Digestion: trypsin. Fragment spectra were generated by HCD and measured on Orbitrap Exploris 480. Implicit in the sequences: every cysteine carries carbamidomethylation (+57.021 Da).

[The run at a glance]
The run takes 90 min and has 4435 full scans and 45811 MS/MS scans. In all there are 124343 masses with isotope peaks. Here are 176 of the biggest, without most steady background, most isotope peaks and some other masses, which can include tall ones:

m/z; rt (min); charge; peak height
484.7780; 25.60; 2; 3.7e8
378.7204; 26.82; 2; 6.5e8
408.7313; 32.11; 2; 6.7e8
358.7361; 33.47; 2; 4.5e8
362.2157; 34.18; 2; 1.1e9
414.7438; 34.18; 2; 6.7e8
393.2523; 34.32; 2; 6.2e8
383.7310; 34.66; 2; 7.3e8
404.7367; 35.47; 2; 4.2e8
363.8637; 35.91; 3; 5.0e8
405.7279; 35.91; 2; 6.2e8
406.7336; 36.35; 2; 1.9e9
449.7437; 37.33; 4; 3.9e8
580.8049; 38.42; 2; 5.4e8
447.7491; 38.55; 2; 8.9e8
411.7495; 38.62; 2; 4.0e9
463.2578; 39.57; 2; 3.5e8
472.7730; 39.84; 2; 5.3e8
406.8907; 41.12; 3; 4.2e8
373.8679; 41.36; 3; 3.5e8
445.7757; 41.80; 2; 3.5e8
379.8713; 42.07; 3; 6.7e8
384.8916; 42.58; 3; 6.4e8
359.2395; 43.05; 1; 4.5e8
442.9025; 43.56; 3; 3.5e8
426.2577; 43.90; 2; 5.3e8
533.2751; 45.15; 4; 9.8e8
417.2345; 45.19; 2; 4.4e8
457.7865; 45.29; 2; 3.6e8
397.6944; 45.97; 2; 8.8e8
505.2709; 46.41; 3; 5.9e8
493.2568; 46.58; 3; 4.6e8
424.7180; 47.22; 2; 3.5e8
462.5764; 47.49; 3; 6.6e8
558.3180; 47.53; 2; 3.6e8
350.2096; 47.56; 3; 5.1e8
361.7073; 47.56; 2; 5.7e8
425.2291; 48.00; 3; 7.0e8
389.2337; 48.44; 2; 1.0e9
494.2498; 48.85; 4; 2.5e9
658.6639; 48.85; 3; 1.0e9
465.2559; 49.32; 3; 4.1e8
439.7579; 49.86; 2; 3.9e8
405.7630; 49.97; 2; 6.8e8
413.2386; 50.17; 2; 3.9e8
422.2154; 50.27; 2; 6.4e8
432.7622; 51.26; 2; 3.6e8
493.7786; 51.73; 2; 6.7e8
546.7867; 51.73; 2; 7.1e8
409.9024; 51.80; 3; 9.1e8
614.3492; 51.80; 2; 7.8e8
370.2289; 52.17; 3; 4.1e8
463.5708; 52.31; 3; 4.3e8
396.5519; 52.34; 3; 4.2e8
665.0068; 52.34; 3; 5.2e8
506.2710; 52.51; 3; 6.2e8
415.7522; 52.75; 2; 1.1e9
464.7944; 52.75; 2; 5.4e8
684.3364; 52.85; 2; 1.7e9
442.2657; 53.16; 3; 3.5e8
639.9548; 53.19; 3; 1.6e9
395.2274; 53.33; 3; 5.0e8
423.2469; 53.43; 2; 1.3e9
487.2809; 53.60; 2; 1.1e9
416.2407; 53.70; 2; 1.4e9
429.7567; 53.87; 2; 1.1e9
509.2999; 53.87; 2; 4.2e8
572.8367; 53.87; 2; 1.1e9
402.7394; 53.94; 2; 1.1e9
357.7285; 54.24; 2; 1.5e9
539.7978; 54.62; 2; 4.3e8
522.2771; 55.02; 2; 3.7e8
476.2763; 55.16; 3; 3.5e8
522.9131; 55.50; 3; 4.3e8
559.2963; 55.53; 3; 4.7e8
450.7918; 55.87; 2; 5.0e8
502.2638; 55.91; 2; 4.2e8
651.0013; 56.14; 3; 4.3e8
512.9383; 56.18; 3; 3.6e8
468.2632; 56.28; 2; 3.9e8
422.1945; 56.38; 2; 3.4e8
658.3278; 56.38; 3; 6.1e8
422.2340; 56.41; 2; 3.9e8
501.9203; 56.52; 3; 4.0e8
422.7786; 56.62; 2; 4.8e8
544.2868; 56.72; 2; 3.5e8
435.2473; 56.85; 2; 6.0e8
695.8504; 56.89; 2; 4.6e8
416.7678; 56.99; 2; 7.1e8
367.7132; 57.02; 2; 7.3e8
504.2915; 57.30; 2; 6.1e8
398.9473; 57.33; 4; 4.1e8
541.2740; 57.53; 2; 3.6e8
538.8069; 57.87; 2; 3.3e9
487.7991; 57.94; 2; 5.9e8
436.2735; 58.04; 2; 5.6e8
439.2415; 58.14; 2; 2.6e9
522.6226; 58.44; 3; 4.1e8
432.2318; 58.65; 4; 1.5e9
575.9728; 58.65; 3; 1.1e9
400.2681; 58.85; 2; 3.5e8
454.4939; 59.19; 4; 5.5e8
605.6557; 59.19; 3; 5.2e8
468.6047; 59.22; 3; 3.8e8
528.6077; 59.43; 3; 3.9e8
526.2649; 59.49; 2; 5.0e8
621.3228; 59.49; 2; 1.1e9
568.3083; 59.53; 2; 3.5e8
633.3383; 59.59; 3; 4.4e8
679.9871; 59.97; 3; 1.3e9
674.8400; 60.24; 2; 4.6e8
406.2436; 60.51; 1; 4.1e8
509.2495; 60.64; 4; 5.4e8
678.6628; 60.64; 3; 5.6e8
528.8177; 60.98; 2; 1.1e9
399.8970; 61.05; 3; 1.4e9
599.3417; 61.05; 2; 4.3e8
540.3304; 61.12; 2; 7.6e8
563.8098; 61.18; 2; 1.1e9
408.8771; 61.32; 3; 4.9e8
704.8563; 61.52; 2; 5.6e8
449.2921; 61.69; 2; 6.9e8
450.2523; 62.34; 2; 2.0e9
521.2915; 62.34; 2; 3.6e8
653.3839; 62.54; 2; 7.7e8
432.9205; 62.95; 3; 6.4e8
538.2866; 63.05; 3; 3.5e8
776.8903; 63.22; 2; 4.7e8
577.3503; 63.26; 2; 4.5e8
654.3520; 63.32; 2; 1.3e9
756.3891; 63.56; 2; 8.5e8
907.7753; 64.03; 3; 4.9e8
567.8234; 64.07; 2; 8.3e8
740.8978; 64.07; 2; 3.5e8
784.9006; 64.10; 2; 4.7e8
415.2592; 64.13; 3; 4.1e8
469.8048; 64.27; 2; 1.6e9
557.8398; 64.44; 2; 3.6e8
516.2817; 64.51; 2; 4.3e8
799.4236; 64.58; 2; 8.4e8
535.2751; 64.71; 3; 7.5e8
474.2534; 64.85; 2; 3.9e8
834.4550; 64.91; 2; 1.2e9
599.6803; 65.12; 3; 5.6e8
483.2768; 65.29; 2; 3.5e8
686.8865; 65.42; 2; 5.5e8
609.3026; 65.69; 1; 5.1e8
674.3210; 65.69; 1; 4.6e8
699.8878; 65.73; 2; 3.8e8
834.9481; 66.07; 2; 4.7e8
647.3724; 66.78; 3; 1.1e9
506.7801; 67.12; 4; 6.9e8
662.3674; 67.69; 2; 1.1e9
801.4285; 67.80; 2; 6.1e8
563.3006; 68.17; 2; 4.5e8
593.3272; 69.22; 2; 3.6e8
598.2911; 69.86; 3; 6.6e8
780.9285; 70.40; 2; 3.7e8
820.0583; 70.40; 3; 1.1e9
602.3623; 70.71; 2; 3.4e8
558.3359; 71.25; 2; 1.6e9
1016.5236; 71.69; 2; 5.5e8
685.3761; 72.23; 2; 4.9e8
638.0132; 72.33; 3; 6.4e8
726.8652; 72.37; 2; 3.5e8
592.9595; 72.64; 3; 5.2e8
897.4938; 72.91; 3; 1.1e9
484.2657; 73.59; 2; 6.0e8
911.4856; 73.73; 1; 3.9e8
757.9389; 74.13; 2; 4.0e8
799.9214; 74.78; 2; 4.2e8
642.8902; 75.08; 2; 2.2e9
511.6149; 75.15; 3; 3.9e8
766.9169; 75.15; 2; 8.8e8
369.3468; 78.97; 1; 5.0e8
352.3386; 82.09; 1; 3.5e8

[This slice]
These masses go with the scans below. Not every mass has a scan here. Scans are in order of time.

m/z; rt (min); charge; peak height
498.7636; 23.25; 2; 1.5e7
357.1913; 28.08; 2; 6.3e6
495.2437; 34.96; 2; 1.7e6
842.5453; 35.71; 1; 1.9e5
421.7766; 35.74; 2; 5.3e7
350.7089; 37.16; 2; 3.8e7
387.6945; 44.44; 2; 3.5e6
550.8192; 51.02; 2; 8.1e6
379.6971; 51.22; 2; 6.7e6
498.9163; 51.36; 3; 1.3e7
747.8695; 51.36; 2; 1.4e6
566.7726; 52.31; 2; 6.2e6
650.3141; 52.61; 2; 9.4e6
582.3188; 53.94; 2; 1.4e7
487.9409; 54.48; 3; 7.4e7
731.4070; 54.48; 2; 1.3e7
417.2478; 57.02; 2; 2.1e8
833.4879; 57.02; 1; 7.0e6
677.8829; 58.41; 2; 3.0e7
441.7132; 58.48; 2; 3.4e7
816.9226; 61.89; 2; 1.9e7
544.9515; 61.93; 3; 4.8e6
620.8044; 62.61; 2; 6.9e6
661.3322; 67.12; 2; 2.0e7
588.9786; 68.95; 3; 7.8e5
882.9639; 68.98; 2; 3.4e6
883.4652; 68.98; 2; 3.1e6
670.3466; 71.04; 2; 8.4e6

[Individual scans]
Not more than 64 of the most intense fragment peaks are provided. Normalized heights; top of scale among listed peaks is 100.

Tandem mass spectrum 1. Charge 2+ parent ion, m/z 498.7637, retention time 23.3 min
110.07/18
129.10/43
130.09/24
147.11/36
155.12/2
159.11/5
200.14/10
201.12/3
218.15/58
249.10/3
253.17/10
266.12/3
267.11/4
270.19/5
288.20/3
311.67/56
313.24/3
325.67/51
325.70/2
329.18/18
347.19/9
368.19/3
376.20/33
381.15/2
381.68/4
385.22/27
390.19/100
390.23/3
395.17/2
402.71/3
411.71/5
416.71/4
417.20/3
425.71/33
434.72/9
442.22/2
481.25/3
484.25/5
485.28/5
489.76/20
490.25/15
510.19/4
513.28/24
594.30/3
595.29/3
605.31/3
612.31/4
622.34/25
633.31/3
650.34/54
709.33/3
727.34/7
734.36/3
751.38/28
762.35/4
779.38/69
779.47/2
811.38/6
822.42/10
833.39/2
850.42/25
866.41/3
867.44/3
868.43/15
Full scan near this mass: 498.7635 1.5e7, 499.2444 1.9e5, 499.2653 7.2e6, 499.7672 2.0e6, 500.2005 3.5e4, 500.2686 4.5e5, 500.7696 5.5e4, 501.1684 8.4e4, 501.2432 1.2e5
Suggested sequence: LRDQHEAK
P(correct): 99%
Close rivals: none
Marked peaks: y1 +K 147.11 | y2 +A 218.15 | y3 +E 347.19 | y4 +H 484.25 | y5 +Q 612.31 | y6 +D 727.34 | y7^2 +R 442.22 | b2 +LR 270.19 | b3 +D 385.22 | b4 +Q 513.28 | b5 +H 650.34 | b5^2 325.67 | b6 +E 779.38 | b6^2 390.19 | b7 +A 850.42 | b7^2 425.71 | y1-18 129.10 | y1-17 130.09 | y2-18 200.14 | y2-17 201.12 | y3-18 329.18 | y5-18 594.30 | y5-17 595.29 | y6-18 709.33 | y7-17 866.41 | b2-17 253.17 | b3-17 368.19 | b5-17 633.31 | b6-17 762.35 | b6-17^2 381.68 | b7-17 833.39 | b7-18^2 416.71 | b7-17^2 417.20 | a4 485.28 | a5 622.34 | a6 751.38 | a7 822.42 | parent-18^2 489.76 | parent-17^2 490.25 | internal HE-18 249.10 | internal QH 266.12 | internal HE 267.11 | internal DQH 381.15 | internal QHE 395.17 | internal DQHE 510.19 | imm. H 110.07

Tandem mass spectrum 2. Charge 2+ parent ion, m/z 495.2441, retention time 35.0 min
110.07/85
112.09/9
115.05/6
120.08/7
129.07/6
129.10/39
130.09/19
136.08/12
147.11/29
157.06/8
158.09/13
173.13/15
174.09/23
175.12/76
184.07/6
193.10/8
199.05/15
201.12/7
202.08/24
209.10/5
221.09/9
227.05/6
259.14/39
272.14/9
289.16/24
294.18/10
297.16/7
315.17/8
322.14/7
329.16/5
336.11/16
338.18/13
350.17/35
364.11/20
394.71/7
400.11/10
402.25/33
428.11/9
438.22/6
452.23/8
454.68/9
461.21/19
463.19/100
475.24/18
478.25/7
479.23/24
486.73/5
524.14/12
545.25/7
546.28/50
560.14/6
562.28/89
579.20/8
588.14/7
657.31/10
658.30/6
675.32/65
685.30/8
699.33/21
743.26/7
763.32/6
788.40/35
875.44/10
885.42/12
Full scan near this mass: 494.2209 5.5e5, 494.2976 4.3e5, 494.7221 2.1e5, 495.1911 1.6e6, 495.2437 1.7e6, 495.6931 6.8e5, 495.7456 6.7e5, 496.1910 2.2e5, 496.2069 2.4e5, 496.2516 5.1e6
Suggested sequence: NSLEAHYR
P(correct): 99%
Close rivals: none
Marked peaks: y1 +R 175.12 | y2 +Y 338.18 | y3 +H 475.24 | y4 +A 546.28 | y5 +E 675.32 | y6 +L 788.40 | y6^2 394.71 | y7 +S 875.44 | y7^2 438.22 | b2 +NS 202.08 | b3 +L 315.17 | y1-17 158.09 | y5-18 657.31 | y5-18^2 329.16 | b2-18 184.07 | b3-18 297.16 | a2 174.09 | parent-17^2 486.73 | imm. H 110.07 | imm. R-17 112.09 | imm. Y 136.08

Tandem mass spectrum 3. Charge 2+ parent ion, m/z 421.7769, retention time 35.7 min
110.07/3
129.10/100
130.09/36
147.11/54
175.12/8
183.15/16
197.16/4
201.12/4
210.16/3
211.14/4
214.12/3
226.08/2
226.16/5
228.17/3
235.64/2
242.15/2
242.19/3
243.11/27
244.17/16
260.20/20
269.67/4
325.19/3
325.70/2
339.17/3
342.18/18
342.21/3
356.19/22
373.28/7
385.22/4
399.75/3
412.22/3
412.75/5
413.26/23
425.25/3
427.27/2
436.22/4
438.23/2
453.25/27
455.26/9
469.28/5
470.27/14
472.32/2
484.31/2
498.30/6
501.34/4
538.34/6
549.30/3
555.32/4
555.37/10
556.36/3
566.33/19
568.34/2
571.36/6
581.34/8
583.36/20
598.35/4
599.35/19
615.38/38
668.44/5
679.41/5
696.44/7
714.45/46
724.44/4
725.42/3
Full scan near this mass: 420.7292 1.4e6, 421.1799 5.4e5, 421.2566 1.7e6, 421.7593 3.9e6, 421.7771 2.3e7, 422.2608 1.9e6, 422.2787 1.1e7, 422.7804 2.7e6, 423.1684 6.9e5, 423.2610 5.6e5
Suggested sequence: KVNQILK
P(correct): 99%
Close rivals: none
Marked peaks: y1 +K 147.11 | y2 +L 260.20 | y3 +I 373.28 | y4 +Q 501.34 | y5 +N 615.38 | y6 +V 714.45 | b2 +KV 228.17 | b3 +N 342.21 | b4 +Q 470.27 | b4^2 235.64 | b5 +I 583.36 | b6 +L 696.44 | y1-18 129.10 | y1-17 130.09 | y2-18 242.19 | y4-17 484.31 | y5-17 598.35 | b2-18 210.16 | b2-17 211.14 | b3-17 325.19 | b4-17 453.25 | b5-17 566.33 | b6-17 679.41 | a6 668.44 | parent-17^2 413.26 | internal VN 214.12 | internal QI 242.15 | internal NQ 243.11 | internal VNQ 342.18 | internal NQI 356.19 | internal VNQI 455.26 | internal NQIL 469.28

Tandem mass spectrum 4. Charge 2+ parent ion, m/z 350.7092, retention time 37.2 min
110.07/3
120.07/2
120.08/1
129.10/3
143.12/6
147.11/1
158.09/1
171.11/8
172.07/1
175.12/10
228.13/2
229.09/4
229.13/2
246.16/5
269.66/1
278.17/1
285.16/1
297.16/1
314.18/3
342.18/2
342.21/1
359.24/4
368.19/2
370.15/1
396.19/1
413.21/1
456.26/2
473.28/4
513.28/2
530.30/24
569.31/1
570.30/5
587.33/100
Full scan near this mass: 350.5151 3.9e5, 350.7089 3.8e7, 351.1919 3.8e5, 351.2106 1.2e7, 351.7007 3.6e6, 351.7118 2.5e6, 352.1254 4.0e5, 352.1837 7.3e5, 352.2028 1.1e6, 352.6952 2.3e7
Suggested sequence: LGGNLAR
P(correct): 98%
Close rivals: none
Marked peaks: y1 +R 175.12 | y2 +A 246.16 | y3 +L 359.24 | y4 +N 473.28 | y5 +G 530.30 | y6 +G 587.33 | b2 +LG 171.11 | b3 +G 228.13 | b4 +N 342.18 | y1-17 158.09 | y2-17 229.13 | y3-17 342.21 | y4-17 456.26 | y5-17 513.28 | y6-17 570.30 | a2 143.12 | a4 314.18 | internal GN 172.07 | internal GGN 229.09 | internal GNL 285.16

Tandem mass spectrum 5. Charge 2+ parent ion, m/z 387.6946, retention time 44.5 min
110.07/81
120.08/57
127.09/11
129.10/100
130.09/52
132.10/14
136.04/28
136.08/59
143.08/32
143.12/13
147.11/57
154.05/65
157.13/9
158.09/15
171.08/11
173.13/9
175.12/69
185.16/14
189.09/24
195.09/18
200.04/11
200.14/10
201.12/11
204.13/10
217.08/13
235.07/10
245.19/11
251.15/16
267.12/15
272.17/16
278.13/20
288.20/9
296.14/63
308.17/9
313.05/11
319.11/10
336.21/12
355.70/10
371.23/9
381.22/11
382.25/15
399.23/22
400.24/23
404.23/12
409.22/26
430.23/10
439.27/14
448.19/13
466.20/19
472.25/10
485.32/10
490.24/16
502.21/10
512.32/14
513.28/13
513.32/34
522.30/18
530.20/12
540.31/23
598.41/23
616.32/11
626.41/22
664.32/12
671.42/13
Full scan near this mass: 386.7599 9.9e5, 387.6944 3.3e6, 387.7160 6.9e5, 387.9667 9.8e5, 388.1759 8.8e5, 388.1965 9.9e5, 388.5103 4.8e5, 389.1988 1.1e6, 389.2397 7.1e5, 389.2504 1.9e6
Suggested sequence: SM[Oxidation]TGHLL
P(correct): 80%
Close rivals: none
Marked peaks: y1 +L 132.10 | y2 +L 245.19 | y3 +H 382.25 | y4 +G 439.27 | y5 +T 540.31 | b2 +SM[Oxidation] 235.07 | b5 +TGH 530.20 | y5-18 522.30 | b2-64 171.08 | b5-64 466.20 | a5 502.21 | parent-64^2 355.70 | imm. H 110.07

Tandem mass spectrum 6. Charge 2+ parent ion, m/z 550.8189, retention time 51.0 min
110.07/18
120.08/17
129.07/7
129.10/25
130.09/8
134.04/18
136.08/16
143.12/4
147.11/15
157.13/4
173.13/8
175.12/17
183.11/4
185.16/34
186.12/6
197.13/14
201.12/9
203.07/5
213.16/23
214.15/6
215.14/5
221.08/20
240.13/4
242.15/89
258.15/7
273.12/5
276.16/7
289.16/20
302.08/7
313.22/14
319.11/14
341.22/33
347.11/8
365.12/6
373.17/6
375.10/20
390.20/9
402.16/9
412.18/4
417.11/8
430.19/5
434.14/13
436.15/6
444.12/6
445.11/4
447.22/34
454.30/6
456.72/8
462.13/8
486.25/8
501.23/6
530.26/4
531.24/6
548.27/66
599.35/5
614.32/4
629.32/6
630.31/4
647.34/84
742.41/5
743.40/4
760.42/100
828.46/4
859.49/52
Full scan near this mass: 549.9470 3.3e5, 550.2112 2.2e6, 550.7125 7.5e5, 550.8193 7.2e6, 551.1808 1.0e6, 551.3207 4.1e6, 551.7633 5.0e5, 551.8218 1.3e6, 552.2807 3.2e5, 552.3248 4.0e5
Suggested sequence: GAIVIVTGNEK
P(correct): 99%
Close rivals: none
Marked peaks: y1 +K 147.11 | y2 +E 276.16 | y3 +N 390.20 | y4 +G 447.22 | y5 +T 548.27 | y6 +V 647.34 | y7 +I 760.42 | y8 +V 859.49 | b2 +GA 129.07 | b3 +I 242.15 | b4 +V 341.22 | b5 +I 454.30 | y1-18 129.10 | y1-17 130.09 | y2-18 258.15 | y3-17 373.17 | y4-17 430.19 | y5-18 530.26 | y5-17 531.24 | y6-18 629.32 | y6-17 630.31 | y7-18 742.41 | y7-17 743.40 | a3 214.15 | a4 313.22 | internal VT-28 173.13 | internal VT-18 183.11 | internal IV-28 185.16 | internal VT 201.12 | internal IV 213.16 | internal TGN 273.12 | internal TGNE 402.16

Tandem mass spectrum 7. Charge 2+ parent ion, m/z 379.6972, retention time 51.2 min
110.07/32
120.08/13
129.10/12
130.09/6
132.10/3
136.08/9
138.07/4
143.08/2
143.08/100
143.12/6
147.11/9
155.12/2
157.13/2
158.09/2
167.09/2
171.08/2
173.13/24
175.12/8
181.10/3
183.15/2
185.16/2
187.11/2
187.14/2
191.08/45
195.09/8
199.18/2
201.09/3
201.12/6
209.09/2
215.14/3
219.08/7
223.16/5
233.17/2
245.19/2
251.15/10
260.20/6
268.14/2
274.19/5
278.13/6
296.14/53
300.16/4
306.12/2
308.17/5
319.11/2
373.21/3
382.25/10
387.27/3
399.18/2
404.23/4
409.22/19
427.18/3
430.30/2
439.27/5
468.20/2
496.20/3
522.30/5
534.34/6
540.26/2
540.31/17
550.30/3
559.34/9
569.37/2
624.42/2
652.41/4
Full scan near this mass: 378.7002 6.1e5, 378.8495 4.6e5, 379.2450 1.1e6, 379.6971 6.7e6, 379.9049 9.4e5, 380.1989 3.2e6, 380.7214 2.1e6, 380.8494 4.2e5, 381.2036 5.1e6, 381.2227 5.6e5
Suggested sequence: SMTGHLL
P(correct): 75%
Close rivals: none
Marked peaks: y1 +L 132.10 | y2 +L 245.19 | y3 +H 382.25 | y4 +G 439.27 | y5 +T 540.31 | b2 +SM 219.08 | y5-18 522.30 | b5-18 496.20 | a2 191.08 | internal TGH-18 278.13 | internal TGH 296.14 | internal GHL 308.17 | internal TGHL 409.22 | internal MTGH 427.18 | imm. H 110.07

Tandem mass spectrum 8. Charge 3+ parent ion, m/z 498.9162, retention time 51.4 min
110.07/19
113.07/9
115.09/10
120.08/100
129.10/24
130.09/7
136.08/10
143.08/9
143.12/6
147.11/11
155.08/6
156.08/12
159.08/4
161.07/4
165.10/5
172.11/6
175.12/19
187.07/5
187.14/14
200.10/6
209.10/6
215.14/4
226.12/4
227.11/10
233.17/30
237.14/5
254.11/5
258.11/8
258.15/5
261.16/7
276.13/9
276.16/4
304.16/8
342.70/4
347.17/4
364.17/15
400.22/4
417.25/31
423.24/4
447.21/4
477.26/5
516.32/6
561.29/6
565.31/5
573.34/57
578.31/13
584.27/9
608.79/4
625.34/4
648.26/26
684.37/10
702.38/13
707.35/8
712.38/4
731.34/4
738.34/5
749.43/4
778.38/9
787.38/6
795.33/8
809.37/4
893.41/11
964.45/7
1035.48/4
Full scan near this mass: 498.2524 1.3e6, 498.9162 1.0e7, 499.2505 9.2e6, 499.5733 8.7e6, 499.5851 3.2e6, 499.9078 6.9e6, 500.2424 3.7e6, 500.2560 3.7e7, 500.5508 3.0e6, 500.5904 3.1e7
Suggested sequence: LFQAAADAETLHAH
P(correct): 99%
Close rivals: none
Marked peaks: y1 +H 156.08 | y2 +A 227.11 | y3 +H 364.17 | y4 +L 477.26 | y5 +T 578.31 | y6 +E 707.35 | y7 +A 778.38 | y8 +D 893.41 | y8^2 447.21 | y9 +A 964.45 | y10 +A 1035.48 | b2 +LF 261.16 | y2-18 209.10 | y12-18^2 608.79 | a2 233.17 | internal AAD 258.11 | internal FQA 347.17 | internal TLHA 423.24 | imm. H 110.07 | imm. F 120.08

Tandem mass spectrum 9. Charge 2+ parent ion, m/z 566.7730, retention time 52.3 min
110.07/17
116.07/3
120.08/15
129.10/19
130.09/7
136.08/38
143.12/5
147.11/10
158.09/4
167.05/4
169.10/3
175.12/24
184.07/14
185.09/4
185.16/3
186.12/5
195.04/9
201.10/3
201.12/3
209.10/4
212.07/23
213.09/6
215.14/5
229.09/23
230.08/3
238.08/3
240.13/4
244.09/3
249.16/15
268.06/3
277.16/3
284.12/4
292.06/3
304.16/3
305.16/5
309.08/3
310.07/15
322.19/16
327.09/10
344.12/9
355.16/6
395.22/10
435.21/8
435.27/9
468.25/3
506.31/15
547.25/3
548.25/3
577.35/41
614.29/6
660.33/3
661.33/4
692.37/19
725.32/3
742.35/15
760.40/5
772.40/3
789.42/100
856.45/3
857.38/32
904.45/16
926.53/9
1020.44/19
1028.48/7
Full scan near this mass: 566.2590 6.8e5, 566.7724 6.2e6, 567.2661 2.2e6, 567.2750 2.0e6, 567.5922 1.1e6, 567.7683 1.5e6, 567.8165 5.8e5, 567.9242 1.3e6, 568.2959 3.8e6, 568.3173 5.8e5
Suggested sequence: NNDPDAAIFR
P(correct): 99%
Close rivals: none
Marked peaks: y1 +R 175.12 | y2 +F 322.19 | y3 +I 435.27 | y4 +A 506.31 | y5 +A 577.35 | y6 +D 692.37 | y7 +P 789.42 | y7^2 395.22 | y8 +D 904.45 | b2 +NN 229.09 | b3 +D 344.12 | y1-17 158.09 | y2-17 305.16 | y7-17 772.40 | b2-17 212.07 | b3-17 327.09 | a2 201.10 | internal DP-28 185.09 | internal DP 213.09 | internal ND 230.08 | internal PDA 284.12 | internal PDAA 355.16 | internal PDAAI 468.25 | imm. F 120.08

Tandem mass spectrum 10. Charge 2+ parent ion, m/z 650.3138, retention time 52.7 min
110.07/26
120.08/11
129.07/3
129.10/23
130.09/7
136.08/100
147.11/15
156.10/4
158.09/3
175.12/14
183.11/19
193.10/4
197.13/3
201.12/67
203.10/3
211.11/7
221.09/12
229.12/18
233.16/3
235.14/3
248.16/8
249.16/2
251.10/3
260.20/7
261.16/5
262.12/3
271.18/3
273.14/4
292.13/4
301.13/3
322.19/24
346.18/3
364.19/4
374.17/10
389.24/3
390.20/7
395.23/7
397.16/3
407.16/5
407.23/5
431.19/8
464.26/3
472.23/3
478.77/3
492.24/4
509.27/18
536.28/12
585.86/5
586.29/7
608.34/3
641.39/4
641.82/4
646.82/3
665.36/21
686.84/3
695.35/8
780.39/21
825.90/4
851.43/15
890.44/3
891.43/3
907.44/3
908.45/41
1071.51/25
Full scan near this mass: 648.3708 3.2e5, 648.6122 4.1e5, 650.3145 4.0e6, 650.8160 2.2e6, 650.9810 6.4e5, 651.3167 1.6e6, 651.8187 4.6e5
Suggested sequence: EVYGADGVNFTK
P(correct): 99%
Close rivals: none
Marked peaks: y1 +K 147.11 | y2 +T 248.16 | y3 +F 395.23 | y4 +N 509.27 | y5 +V 608.34 | y6 +G 665.36 | y7 +D 780.39 | y8 +A 851.43 | y9 +G 908.45 | y10 +Y 1071.51 | b2 +EV 229.12 | y1-18 129.10 | y1-17 130.09 | y4-17 492.24 | y9-18 890.44 | y9-17 891.43 | b2-18 211.11 | b3-18 374.17 | b4-18 431.19 | a2 201.12 | a3 364.19 | internal GA 129.07 | internal YG-28 193.10 | internal YG 221.09 | internal NF 262.12 | internal YGA 292.13 | internal YGAD 407.16 | imm. F 120.08 | imm. Y 136.08

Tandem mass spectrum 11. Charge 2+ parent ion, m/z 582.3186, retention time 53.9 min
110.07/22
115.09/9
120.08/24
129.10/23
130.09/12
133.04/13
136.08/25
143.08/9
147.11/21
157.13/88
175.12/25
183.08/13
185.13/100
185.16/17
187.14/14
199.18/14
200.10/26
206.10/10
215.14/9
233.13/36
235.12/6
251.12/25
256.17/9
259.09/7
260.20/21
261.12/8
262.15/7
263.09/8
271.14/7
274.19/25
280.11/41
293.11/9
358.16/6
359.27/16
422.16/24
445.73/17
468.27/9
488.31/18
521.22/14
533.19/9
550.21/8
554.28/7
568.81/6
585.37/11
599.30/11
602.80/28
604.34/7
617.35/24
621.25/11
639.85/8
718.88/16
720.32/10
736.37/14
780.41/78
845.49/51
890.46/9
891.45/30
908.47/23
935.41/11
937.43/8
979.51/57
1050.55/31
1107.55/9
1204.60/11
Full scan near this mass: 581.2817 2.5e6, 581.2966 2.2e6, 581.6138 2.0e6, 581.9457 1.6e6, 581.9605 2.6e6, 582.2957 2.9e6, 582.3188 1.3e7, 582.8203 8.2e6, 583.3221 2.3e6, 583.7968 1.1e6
Suggested sequence: LAAQYEEVLK
P(correct): 99%
Close rivals: none
Marked peaks: y1 +K 147.11 | y2 +L 260.20 | y3 +V 359.27 | y4 +E 488.31 | y5 +E 617.35 | y6 +Y 780.41 | y7 +Q 908.47 | y8 +A 979.51 | y9 +A 1050.55 | b2 +LA 185.13 | b3 +A 256.17 | y1-18 129.10 | y1-17 130.09 | y7-18 890.46 | y7-17 891.45 | y7-18^2 445.73 | a2 157.13 | internal AA-28 115.09 | internal AA 143.08 | internal AQ 200.10 | internal EE 259.09 | internal AAQ 271.14 | internal YE 293.11 | internal EEV 358.16 | internal YEE 422.16 | internal YEEV 521.22 | internal QYEE 550.21 | imm. Y 136.08

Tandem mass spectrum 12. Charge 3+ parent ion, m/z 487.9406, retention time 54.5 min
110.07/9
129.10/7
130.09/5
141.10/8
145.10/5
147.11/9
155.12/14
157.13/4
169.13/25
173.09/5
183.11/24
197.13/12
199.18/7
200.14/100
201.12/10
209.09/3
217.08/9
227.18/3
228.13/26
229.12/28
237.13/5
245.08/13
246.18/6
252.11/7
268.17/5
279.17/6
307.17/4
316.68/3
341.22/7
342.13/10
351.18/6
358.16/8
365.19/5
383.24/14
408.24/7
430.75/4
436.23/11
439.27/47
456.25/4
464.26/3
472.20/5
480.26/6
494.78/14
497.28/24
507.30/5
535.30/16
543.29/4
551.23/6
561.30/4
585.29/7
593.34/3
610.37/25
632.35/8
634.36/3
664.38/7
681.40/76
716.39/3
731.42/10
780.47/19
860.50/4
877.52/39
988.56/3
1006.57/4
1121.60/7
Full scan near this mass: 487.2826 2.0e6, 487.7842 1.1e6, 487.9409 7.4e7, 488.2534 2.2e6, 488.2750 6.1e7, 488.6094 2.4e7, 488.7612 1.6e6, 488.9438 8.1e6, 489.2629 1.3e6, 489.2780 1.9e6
Suggested sequence: NLIDEPVAINHVK
P(correct): 99%
Close rivals: none
Marked peaks: y1 +K 147.11 | y2 +V 246.18 | y3 +H 383.24 | y4 +N 497.28 | y5 +I 610.37 | y6 +A 681.40 | y7 +V 780.47 | y8 +P 877.52 | y8^2 439.27 | y9 +E 1006.57 | y10 +D 1121.60 | y10^2 561.30 | b2 +NL 228.13 | b3 +I 341.22 | b4 +D 456.25 | b5 +E 585.29 | y1-18 129.10 | y1-17 130.09 | y4-17 480.26 | y5-17 593.34 | y6-17 664.38 | y8-17 860.50 | y8-17^2 430.75 | y9-18 988.56 | y9-18^2 494.78 | a2 200.14 | internal PV-28 169.13 | internal PV 197.13 | internal LI-28 199.18 | internal ID-28 201.12 | internal DE-28 217.08 | internal LI 227.18 | internal ID 229.12 | internal HV 237.13 | internal DE 245.08 | internal NH 252.11 | internal PVA 268.17 | internal DEP 342.13 | internal NHV 351.18 | internal IDE 358.16 | internal INH 365.19 | internal AINH 436.23 | internal INHV 464.26 | internal PVAINH 632.35 | imm. H 110.07

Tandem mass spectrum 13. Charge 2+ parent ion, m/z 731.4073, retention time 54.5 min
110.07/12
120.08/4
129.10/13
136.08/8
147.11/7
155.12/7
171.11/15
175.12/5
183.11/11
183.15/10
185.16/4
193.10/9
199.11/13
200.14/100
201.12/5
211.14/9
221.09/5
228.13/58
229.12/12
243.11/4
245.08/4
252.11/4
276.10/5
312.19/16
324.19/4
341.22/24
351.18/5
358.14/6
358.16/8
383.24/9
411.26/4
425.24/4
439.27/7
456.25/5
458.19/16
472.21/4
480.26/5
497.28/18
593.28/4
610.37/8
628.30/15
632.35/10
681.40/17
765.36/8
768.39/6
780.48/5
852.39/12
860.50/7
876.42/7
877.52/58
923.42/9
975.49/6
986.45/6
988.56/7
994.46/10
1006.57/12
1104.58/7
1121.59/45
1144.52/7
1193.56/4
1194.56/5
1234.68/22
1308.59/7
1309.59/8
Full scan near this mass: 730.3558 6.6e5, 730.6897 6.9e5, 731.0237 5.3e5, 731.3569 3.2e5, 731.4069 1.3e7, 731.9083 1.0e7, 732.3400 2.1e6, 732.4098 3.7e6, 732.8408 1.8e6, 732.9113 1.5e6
Same neutral mass as scan 12, in a different charge state and at about the same time. The peaks in common include that scan's y4, y5, y6, y7, y8, y8^2, y9 and y10.
Suggested sequence: NLIDEPVAINHVK
P(correct): 99%
Close rivals: none
Marked peaks: y1 +K 147.11 | y3 +HV 383.24 | y4 +N 497.28 | y5 +I 610.37 | y6 +A 681.40 | y7 +V 780.48 | y8 +P 877.52 | y8^2 439.27 | y9 +E 1006.57 | y10 +D 1121.59 | y11 +I 1234.68 | b2 +NL 228.13 | b3 +I 341.22 | b4 +D 456.25 | y1-18 129.10 | y4-17 480.26 | y8-17 860.50 | y9-18 988.56 | y10-17 1104.58 | b3-17 324.19 | a2 200.14 | internal VA 171.11 | internal ID-28 201.12 | internal ID 229.12 | internal DE 245.08 | internal NH 252.11 | internal NHV 351.18 | internal IDE 358.16 | internal PVAINH 632.35 | imm. H 110.07

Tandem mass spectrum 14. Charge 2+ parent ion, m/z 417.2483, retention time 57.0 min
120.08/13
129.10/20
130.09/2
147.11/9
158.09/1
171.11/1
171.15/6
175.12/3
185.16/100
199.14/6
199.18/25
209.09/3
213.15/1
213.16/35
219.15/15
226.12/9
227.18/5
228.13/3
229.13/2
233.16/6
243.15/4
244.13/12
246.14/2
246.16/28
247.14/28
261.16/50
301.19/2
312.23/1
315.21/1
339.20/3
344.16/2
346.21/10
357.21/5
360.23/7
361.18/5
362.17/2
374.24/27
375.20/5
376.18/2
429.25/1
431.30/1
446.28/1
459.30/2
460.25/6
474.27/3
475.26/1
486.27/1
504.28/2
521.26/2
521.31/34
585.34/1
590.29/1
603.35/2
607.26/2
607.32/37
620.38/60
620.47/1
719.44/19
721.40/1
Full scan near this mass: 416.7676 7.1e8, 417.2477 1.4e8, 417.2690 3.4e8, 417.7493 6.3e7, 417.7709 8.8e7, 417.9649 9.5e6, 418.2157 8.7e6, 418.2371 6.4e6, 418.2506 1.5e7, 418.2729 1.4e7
Suggested sequence: LIFVDAR
P(correct): 98%
Close rivals: none
Marked peaks: y1 +R 175.12 | y2 +A 246.16 | y3 +D 361.18 | y4 +V 460.25 | y5 +F 607.32 | b2 +LI 227.18 | b3 +F 374.24 | y1-17 158.09 | y2-17 229.13 | y3-17 344.16 | y5-17 590.29 | a2 199.18 | internal IFV 360.23 | internal FVD 362.17 | imm. F 120.08

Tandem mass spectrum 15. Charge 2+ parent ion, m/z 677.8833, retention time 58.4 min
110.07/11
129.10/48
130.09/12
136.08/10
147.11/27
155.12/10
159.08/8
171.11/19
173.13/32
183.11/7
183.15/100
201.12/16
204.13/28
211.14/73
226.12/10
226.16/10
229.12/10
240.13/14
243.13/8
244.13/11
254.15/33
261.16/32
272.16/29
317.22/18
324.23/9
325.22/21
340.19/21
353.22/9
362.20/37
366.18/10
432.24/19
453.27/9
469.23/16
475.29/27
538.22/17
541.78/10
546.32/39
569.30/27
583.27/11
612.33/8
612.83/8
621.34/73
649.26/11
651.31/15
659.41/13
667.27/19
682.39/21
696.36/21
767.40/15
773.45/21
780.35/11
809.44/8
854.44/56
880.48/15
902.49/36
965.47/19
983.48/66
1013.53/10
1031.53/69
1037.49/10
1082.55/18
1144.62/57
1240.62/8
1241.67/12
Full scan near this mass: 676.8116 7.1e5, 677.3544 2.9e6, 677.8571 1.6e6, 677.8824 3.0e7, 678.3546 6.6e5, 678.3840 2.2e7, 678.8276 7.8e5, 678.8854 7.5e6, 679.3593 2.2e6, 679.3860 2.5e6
Suggested sequence: LPLEENIALTNK
P(correct): 99%
Close rivals: none
Marked peaks: y1 +K 147.11 | y2 +N 261.16 | y3 +T 362.20 | y4 +L 475.29 | y5 +A 546.32 | y6 +I 659.41 | y7 +N 773.45 | y8 +E 902.49 | y9 +E 1031.53 | y10 +L 1144.62 | y11 +P 1241.67 | y11^2 621.34 | b2 +LP 211.14 | b3 +L 324.23 | b4 +E 453.27 | b6 +EN 696.36 | b7 +I 809.44 | b8 +A 880.48 | y1-18 129.10 | y1-17 130.09 | y2-17 244.13 | y9-18 1013.53 | y11-18^2 612.33 | y11-17^2 612.83 | a2 183.15 | internal LE 243.13 | internal PLE 340.19 | internal PLEE 469.23

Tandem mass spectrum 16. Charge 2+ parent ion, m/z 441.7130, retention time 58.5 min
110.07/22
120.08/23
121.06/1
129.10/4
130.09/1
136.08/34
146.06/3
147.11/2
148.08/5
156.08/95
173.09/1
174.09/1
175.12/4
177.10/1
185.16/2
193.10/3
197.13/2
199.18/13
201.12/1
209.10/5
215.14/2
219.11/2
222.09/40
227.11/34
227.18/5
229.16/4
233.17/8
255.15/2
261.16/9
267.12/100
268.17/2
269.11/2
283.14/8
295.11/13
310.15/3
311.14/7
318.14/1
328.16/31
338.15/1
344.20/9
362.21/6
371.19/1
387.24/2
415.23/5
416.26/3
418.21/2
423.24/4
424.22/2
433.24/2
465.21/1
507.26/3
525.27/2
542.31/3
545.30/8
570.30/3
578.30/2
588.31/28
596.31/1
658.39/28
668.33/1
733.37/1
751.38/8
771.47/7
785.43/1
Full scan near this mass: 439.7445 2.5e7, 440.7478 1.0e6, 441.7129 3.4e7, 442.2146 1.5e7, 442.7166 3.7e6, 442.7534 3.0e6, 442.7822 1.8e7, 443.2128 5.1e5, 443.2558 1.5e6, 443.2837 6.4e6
Suggested sequence: MYGNEIR
P(correct): 75%
Close rivals: none
Marked peaks: y1 +R 175.12 | y5 588.31 | y6 +Y 751.38 | b2 +MY 295.11 | y5-18 570.30 | y6-18 733.37 | a2 267.12 | imm. Y 136.08

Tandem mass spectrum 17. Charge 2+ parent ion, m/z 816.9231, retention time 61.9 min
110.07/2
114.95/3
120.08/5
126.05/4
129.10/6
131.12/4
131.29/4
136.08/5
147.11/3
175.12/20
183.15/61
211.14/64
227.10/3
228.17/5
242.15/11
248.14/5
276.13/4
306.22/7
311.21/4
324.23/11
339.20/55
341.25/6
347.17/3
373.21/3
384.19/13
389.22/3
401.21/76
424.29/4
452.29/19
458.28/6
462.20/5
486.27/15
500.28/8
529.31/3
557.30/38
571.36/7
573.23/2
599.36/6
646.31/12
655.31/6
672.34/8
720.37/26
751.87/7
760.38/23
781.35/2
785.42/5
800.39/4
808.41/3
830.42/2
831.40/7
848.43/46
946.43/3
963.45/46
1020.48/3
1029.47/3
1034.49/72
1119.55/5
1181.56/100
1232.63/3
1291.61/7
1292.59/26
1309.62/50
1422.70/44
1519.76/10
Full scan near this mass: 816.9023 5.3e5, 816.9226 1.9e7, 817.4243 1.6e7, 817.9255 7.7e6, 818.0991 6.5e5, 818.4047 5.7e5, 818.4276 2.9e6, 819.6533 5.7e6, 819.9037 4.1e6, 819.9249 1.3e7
Suggested sequence: IPLQFADQYGVPER
P(correct): 99%
Close rivals: none
Marked peaks: y1 +R 175.12 | y3 +PE 401.21 | y4 +V 500.28 | y5 +G 557.30 | y6 +Y 720.37 | y7 +Q 848.43 | y8 +D 963.45 | y9 +A 1034.49 | y10 +F 1181.56 | y11 +Q 1309.62 | y11^2 655.31 | y12 +L 1422.70 | y13 +P 1519.76 | y13^2 760.38 | b2 +IP 211.14 | b3 +L 324.23 | b4 +Q 452.29 | b5 +F 599.36 | b7 +AD 785.42 | b11 1232.63 | y3-17 384.19 | y7-18 830.42 | y7-17 831.40 | y8-17 946.43 | y11-18 1291.61 | y11-17 1292.59 | y11-18^2 646.31 | y13-17^2 751.87 | b3-18 306.22 | a2 183.15 | a4 424.29 | a5 571.36 | parent-17^2 808.41 | internal PE 227.10 | internal LQ 242.15 | internal QF-28 248.14 | internal QF 276.13 | internal PLQ 339.20 | internal QFA 347.17 | internal LQF 389.22 | internal QFAD 462.20 | internal PLQF 486.27 | internal PLQFAD 672.34 | imm. F 120.08 | imm. Y 136.08

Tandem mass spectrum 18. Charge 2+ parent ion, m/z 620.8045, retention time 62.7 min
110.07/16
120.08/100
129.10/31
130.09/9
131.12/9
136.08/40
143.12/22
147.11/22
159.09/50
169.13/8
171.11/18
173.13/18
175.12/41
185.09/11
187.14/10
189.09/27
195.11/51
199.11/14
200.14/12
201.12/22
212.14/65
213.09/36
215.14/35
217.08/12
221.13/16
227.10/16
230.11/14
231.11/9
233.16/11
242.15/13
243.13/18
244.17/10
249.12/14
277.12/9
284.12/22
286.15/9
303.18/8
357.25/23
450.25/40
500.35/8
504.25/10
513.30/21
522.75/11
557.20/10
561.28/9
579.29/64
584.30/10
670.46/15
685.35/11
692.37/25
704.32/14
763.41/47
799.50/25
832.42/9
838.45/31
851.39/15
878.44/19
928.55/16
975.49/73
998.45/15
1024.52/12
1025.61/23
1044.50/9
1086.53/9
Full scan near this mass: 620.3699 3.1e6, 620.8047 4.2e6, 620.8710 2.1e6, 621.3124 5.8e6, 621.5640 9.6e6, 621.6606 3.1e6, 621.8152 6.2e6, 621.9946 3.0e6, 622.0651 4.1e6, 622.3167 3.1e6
Suggested sequence: SEWGYNFPIK
P(correct): 90%
Close rivals: none
Marked peaks: y1 +K 147.11 | y3 +PI 357.25 | y7 838.45 | y8 +W 1024.52 | b2 +SE 217.08 | y1-18 129.10 | y1-17 130.09 | y8-17^2 504.25 | a2 189.09 | imm. F 120.08 | imm. Y 136.08 | imm. W 159.09

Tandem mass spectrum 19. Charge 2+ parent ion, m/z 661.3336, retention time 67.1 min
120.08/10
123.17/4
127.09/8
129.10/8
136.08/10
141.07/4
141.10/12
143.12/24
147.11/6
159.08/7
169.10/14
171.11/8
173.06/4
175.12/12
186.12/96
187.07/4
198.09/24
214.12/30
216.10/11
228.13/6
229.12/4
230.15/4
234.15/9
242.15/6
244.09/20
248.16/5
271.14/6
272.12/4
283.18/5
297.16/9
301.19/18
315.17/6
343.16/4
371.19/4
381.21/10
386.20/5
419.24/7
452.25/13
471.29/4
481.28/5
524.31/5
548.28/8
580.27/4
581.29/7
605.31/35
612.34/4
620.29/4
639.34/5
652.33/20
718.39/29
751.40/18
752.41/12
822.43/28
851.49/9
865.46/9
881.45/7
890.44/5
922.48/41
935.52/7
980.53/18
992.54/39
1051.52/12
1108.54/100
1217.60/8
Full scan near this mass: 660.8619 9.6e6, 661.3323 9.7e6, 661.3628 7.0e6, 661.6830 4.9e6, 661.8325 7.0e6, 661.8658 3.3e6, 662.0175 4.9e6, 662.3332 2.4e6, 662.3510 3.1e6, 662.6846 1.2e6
Suggested sequence: NVGEGFIGEMLR
P(correct): 99%
Close rivals: none
Marked peaks: y1 +R 175.12 | y3 +ML 419.24 | y4 +E 548.28 | y5 +G 605.31 | y6 +I 718.39 | y7 +F 865.46 | y8 +G 922.48 | y9 +E 1051.52 | y10 +G 1108.54 | b2 +NV 214.12 | b3 +G 271.14 | a2 186.12 | parent-18^2 652.33 | internal IG-28 143.12 | internal GE-28 159.08 | internal IG 171.11 | internal GE 187.07 | internal GEG 244.09 | internal VGEG 343.16 | imm. F 120.08

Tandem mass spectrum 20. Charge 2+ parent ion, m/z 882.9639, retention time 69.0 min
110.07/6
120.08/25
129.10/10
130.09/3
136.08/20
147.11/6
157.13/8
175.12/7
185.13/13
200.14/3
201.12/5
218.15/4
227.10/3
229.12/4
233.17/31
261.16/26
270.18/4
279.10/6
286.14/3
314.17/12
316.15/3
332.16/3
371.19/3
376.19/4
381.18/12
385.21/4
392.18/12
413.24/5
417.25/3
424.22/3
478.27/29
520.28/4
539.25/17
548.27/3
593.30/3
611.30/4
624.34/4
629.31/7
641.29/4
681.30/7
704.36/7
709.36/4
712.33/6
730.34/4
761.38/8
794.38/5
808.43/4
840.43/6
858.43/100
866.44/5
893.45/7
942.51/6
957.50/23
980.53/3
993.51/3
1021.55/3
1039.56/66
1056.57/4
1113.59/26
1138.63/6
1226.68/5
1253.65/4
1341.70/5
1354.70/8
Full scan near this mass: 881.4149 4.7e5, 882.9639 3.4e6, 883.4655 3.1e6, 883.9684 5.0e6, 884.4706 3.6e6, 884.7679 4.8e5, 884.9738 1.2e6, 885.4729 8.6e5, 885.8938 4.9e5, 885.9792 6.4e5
Suggested sequence: FLYDIGVVPGPEPYAK
P(correct): 99%
Close rivals: none
Marked peaks: y1 +K 147.11 | y2 +A 218.15 | y4 +PY 478.27 | y6 +PE 704.36 | y7 +G 761.38 | y8 +P 858.43 | y9 +V 957.50 | y10 +V 1056.57 | y11 +G 1113.59 | y12 +I 1226.68 | y13 +D 1341.70 | b2 +FL 261.16 | b3 +Y 424.22 | b4 +D 539.25 | b6 +IG 709.36 | b7 +V 808.43 | y1-18 129.10 | y1-17 130.09 | y2-18 200.14 | y2-17 201.12 | y8-18 840.43 | y10-17^2 520.28 | a2 233.17 | internal PE 227.10 | internal DI 229.12 | internal IGV 270.18 | internal YD 279.10 | internal DIG 286.14 | internal PYA 332.16 | internal PGPE 381.18 | internal DIGV 385.21 | internal LYD 392.18 | internal PGPEPY 641.29 | imm. F 120.08 | imm. Y 136.08

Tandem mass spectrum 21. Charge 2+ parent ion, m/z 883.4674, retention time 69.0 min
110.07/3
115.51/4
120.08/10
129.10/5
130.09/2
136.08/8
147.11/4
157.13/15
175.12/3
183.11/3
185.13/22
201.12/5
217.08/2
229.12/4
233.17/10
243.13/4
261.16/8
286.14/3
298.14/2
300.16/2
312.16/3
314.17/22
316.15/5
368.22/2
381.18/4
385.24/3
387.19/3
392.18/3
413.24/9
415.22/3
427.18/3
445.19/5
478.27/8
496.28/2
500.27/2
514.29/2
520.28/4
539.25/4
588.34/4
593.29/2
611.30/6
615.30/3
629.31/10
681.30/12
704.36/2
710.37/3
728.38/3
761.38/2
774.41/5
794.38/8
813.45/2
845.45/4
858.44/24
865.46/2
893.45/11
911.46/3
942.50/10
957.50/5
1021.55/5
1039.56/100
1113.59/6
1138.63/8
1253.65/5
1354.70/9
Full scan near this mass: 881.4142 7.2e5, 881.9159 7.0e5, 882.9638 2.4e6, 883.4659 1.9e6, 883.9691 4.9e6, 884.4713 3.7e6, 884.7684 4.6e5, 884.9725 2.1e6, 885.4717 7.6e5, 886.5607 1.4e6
Suggested sequence: FLYDIGVVPGPEPYAK via the M+1 peak
P(correct): 99%
Close rivals: none
Marked peaks: y1 +K 147.11 | y4 +PYA 478.27 | y6 +PE 704.36 | y7 +G 761.38 | y8 +P 858.44 | y9 +V 957.50 | y11 +GV 1113.59 | b2 +FL 261.16 | b4 +YD 539.25 | y1-18 129.10 | y1-17 130.09 | y2-17 201.12 | a2 233.17 | internal DI 229.12 | internal DIG 286.14 | internal PGPE 381.18 | internal LYD 392.18 | imm. F 120.08 | imm. Y 136.08

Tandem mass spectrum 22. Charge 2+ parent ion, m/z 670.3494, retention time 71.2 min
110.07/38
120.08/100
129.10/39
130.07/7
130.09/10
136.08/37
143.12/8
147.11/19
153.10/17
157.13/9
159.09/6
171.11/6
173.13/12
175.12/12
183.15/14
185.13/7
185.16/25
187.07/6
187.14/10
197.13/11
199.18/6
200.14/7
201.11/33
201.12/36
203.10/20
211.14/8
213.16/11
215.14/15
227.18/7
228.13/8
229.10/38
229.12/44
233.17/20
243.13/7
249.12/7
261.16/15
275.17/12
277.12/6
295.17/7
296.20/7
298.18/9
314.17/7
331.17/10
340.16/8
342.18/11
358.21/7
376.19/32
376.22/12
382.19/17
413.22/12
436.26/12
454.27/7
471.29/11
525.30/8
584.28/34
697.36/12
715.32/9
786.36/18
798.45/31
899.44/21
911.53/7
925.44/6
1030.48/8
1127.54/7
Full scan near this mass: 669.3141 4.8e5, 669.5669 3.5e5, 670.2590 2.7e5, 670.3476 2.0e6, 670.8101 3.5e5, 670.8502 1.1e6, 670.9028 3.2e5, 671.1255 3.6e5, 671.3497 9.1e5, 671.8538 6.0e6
Suggested sequence: IVPMIAMPFHPS
P(correct): 99%
Close rivals: none
Marked peaks: y2 +PS 203.10 | y3 +H 340.16 | y5 +PF 584.28 | y6 +M 715.32 | y7 +A 786.36 | y8 +I 899.44 | y9 +M 1030.48 | y10 +P 1127.54 | b2 +IV 213.16 | a2 185.16 | internal PMI 342.18 | internal PFH 382.19 | internal PMIA 413.22 | imm. H 110.07 | imm. F 120.08

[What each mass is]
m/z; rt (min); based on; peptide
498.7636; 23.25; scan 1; LRDQHEAK
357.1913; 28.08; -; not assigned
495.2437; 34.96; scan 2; NSLEAHYR
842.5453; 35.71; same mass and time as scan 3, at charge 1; KVNQILK
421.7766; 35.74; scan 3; KVNQILK
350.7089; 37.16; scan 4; LGGNLAR
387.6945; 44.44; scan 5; SM[Oxidation]TGHLL (uncertain)
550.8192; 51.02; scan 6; GAIVIVTGNEK
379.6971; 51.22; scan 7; SMTGHLL (uncertain)
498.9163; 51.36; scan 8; LFQAAADAETLHAH
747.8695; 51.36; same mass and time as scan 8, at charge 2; LFQAAADAETLHAH
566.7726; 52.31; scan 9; NNDPDAAIFR
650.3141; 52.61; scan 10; EVYGADGVNFTK
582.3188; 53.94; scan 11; LAAQYEEVLK
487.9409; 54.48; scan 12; NLIDEPVAINHVK
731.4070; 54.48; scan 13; NLIDEPVAINHVK
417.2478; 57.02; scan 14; LIFVDAR
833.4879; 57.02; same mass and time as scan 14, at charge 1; LIFVDAR
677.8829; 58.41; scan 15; LPLEENIALTNK
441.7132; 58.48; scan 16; MYGNEIR (uncertain)
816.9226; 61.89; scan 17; IPLQFADQYGVPER
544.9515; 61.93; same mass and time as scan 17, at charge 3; IPLQFADQYGVPER
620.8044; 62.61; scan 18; SEWGYNFPIK
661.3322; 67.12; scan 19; NVGEGFIGEMLR
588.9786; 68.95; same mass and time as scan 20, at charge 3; FLYDIGVVPGPEPYAK
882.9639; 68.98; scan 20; FLYDIGVVPGPEPYAK
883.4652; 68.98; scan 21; FLYDIGVVPGPEPYAK via the M+1 peak
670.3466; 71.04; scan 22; IVPMIAMPFHPS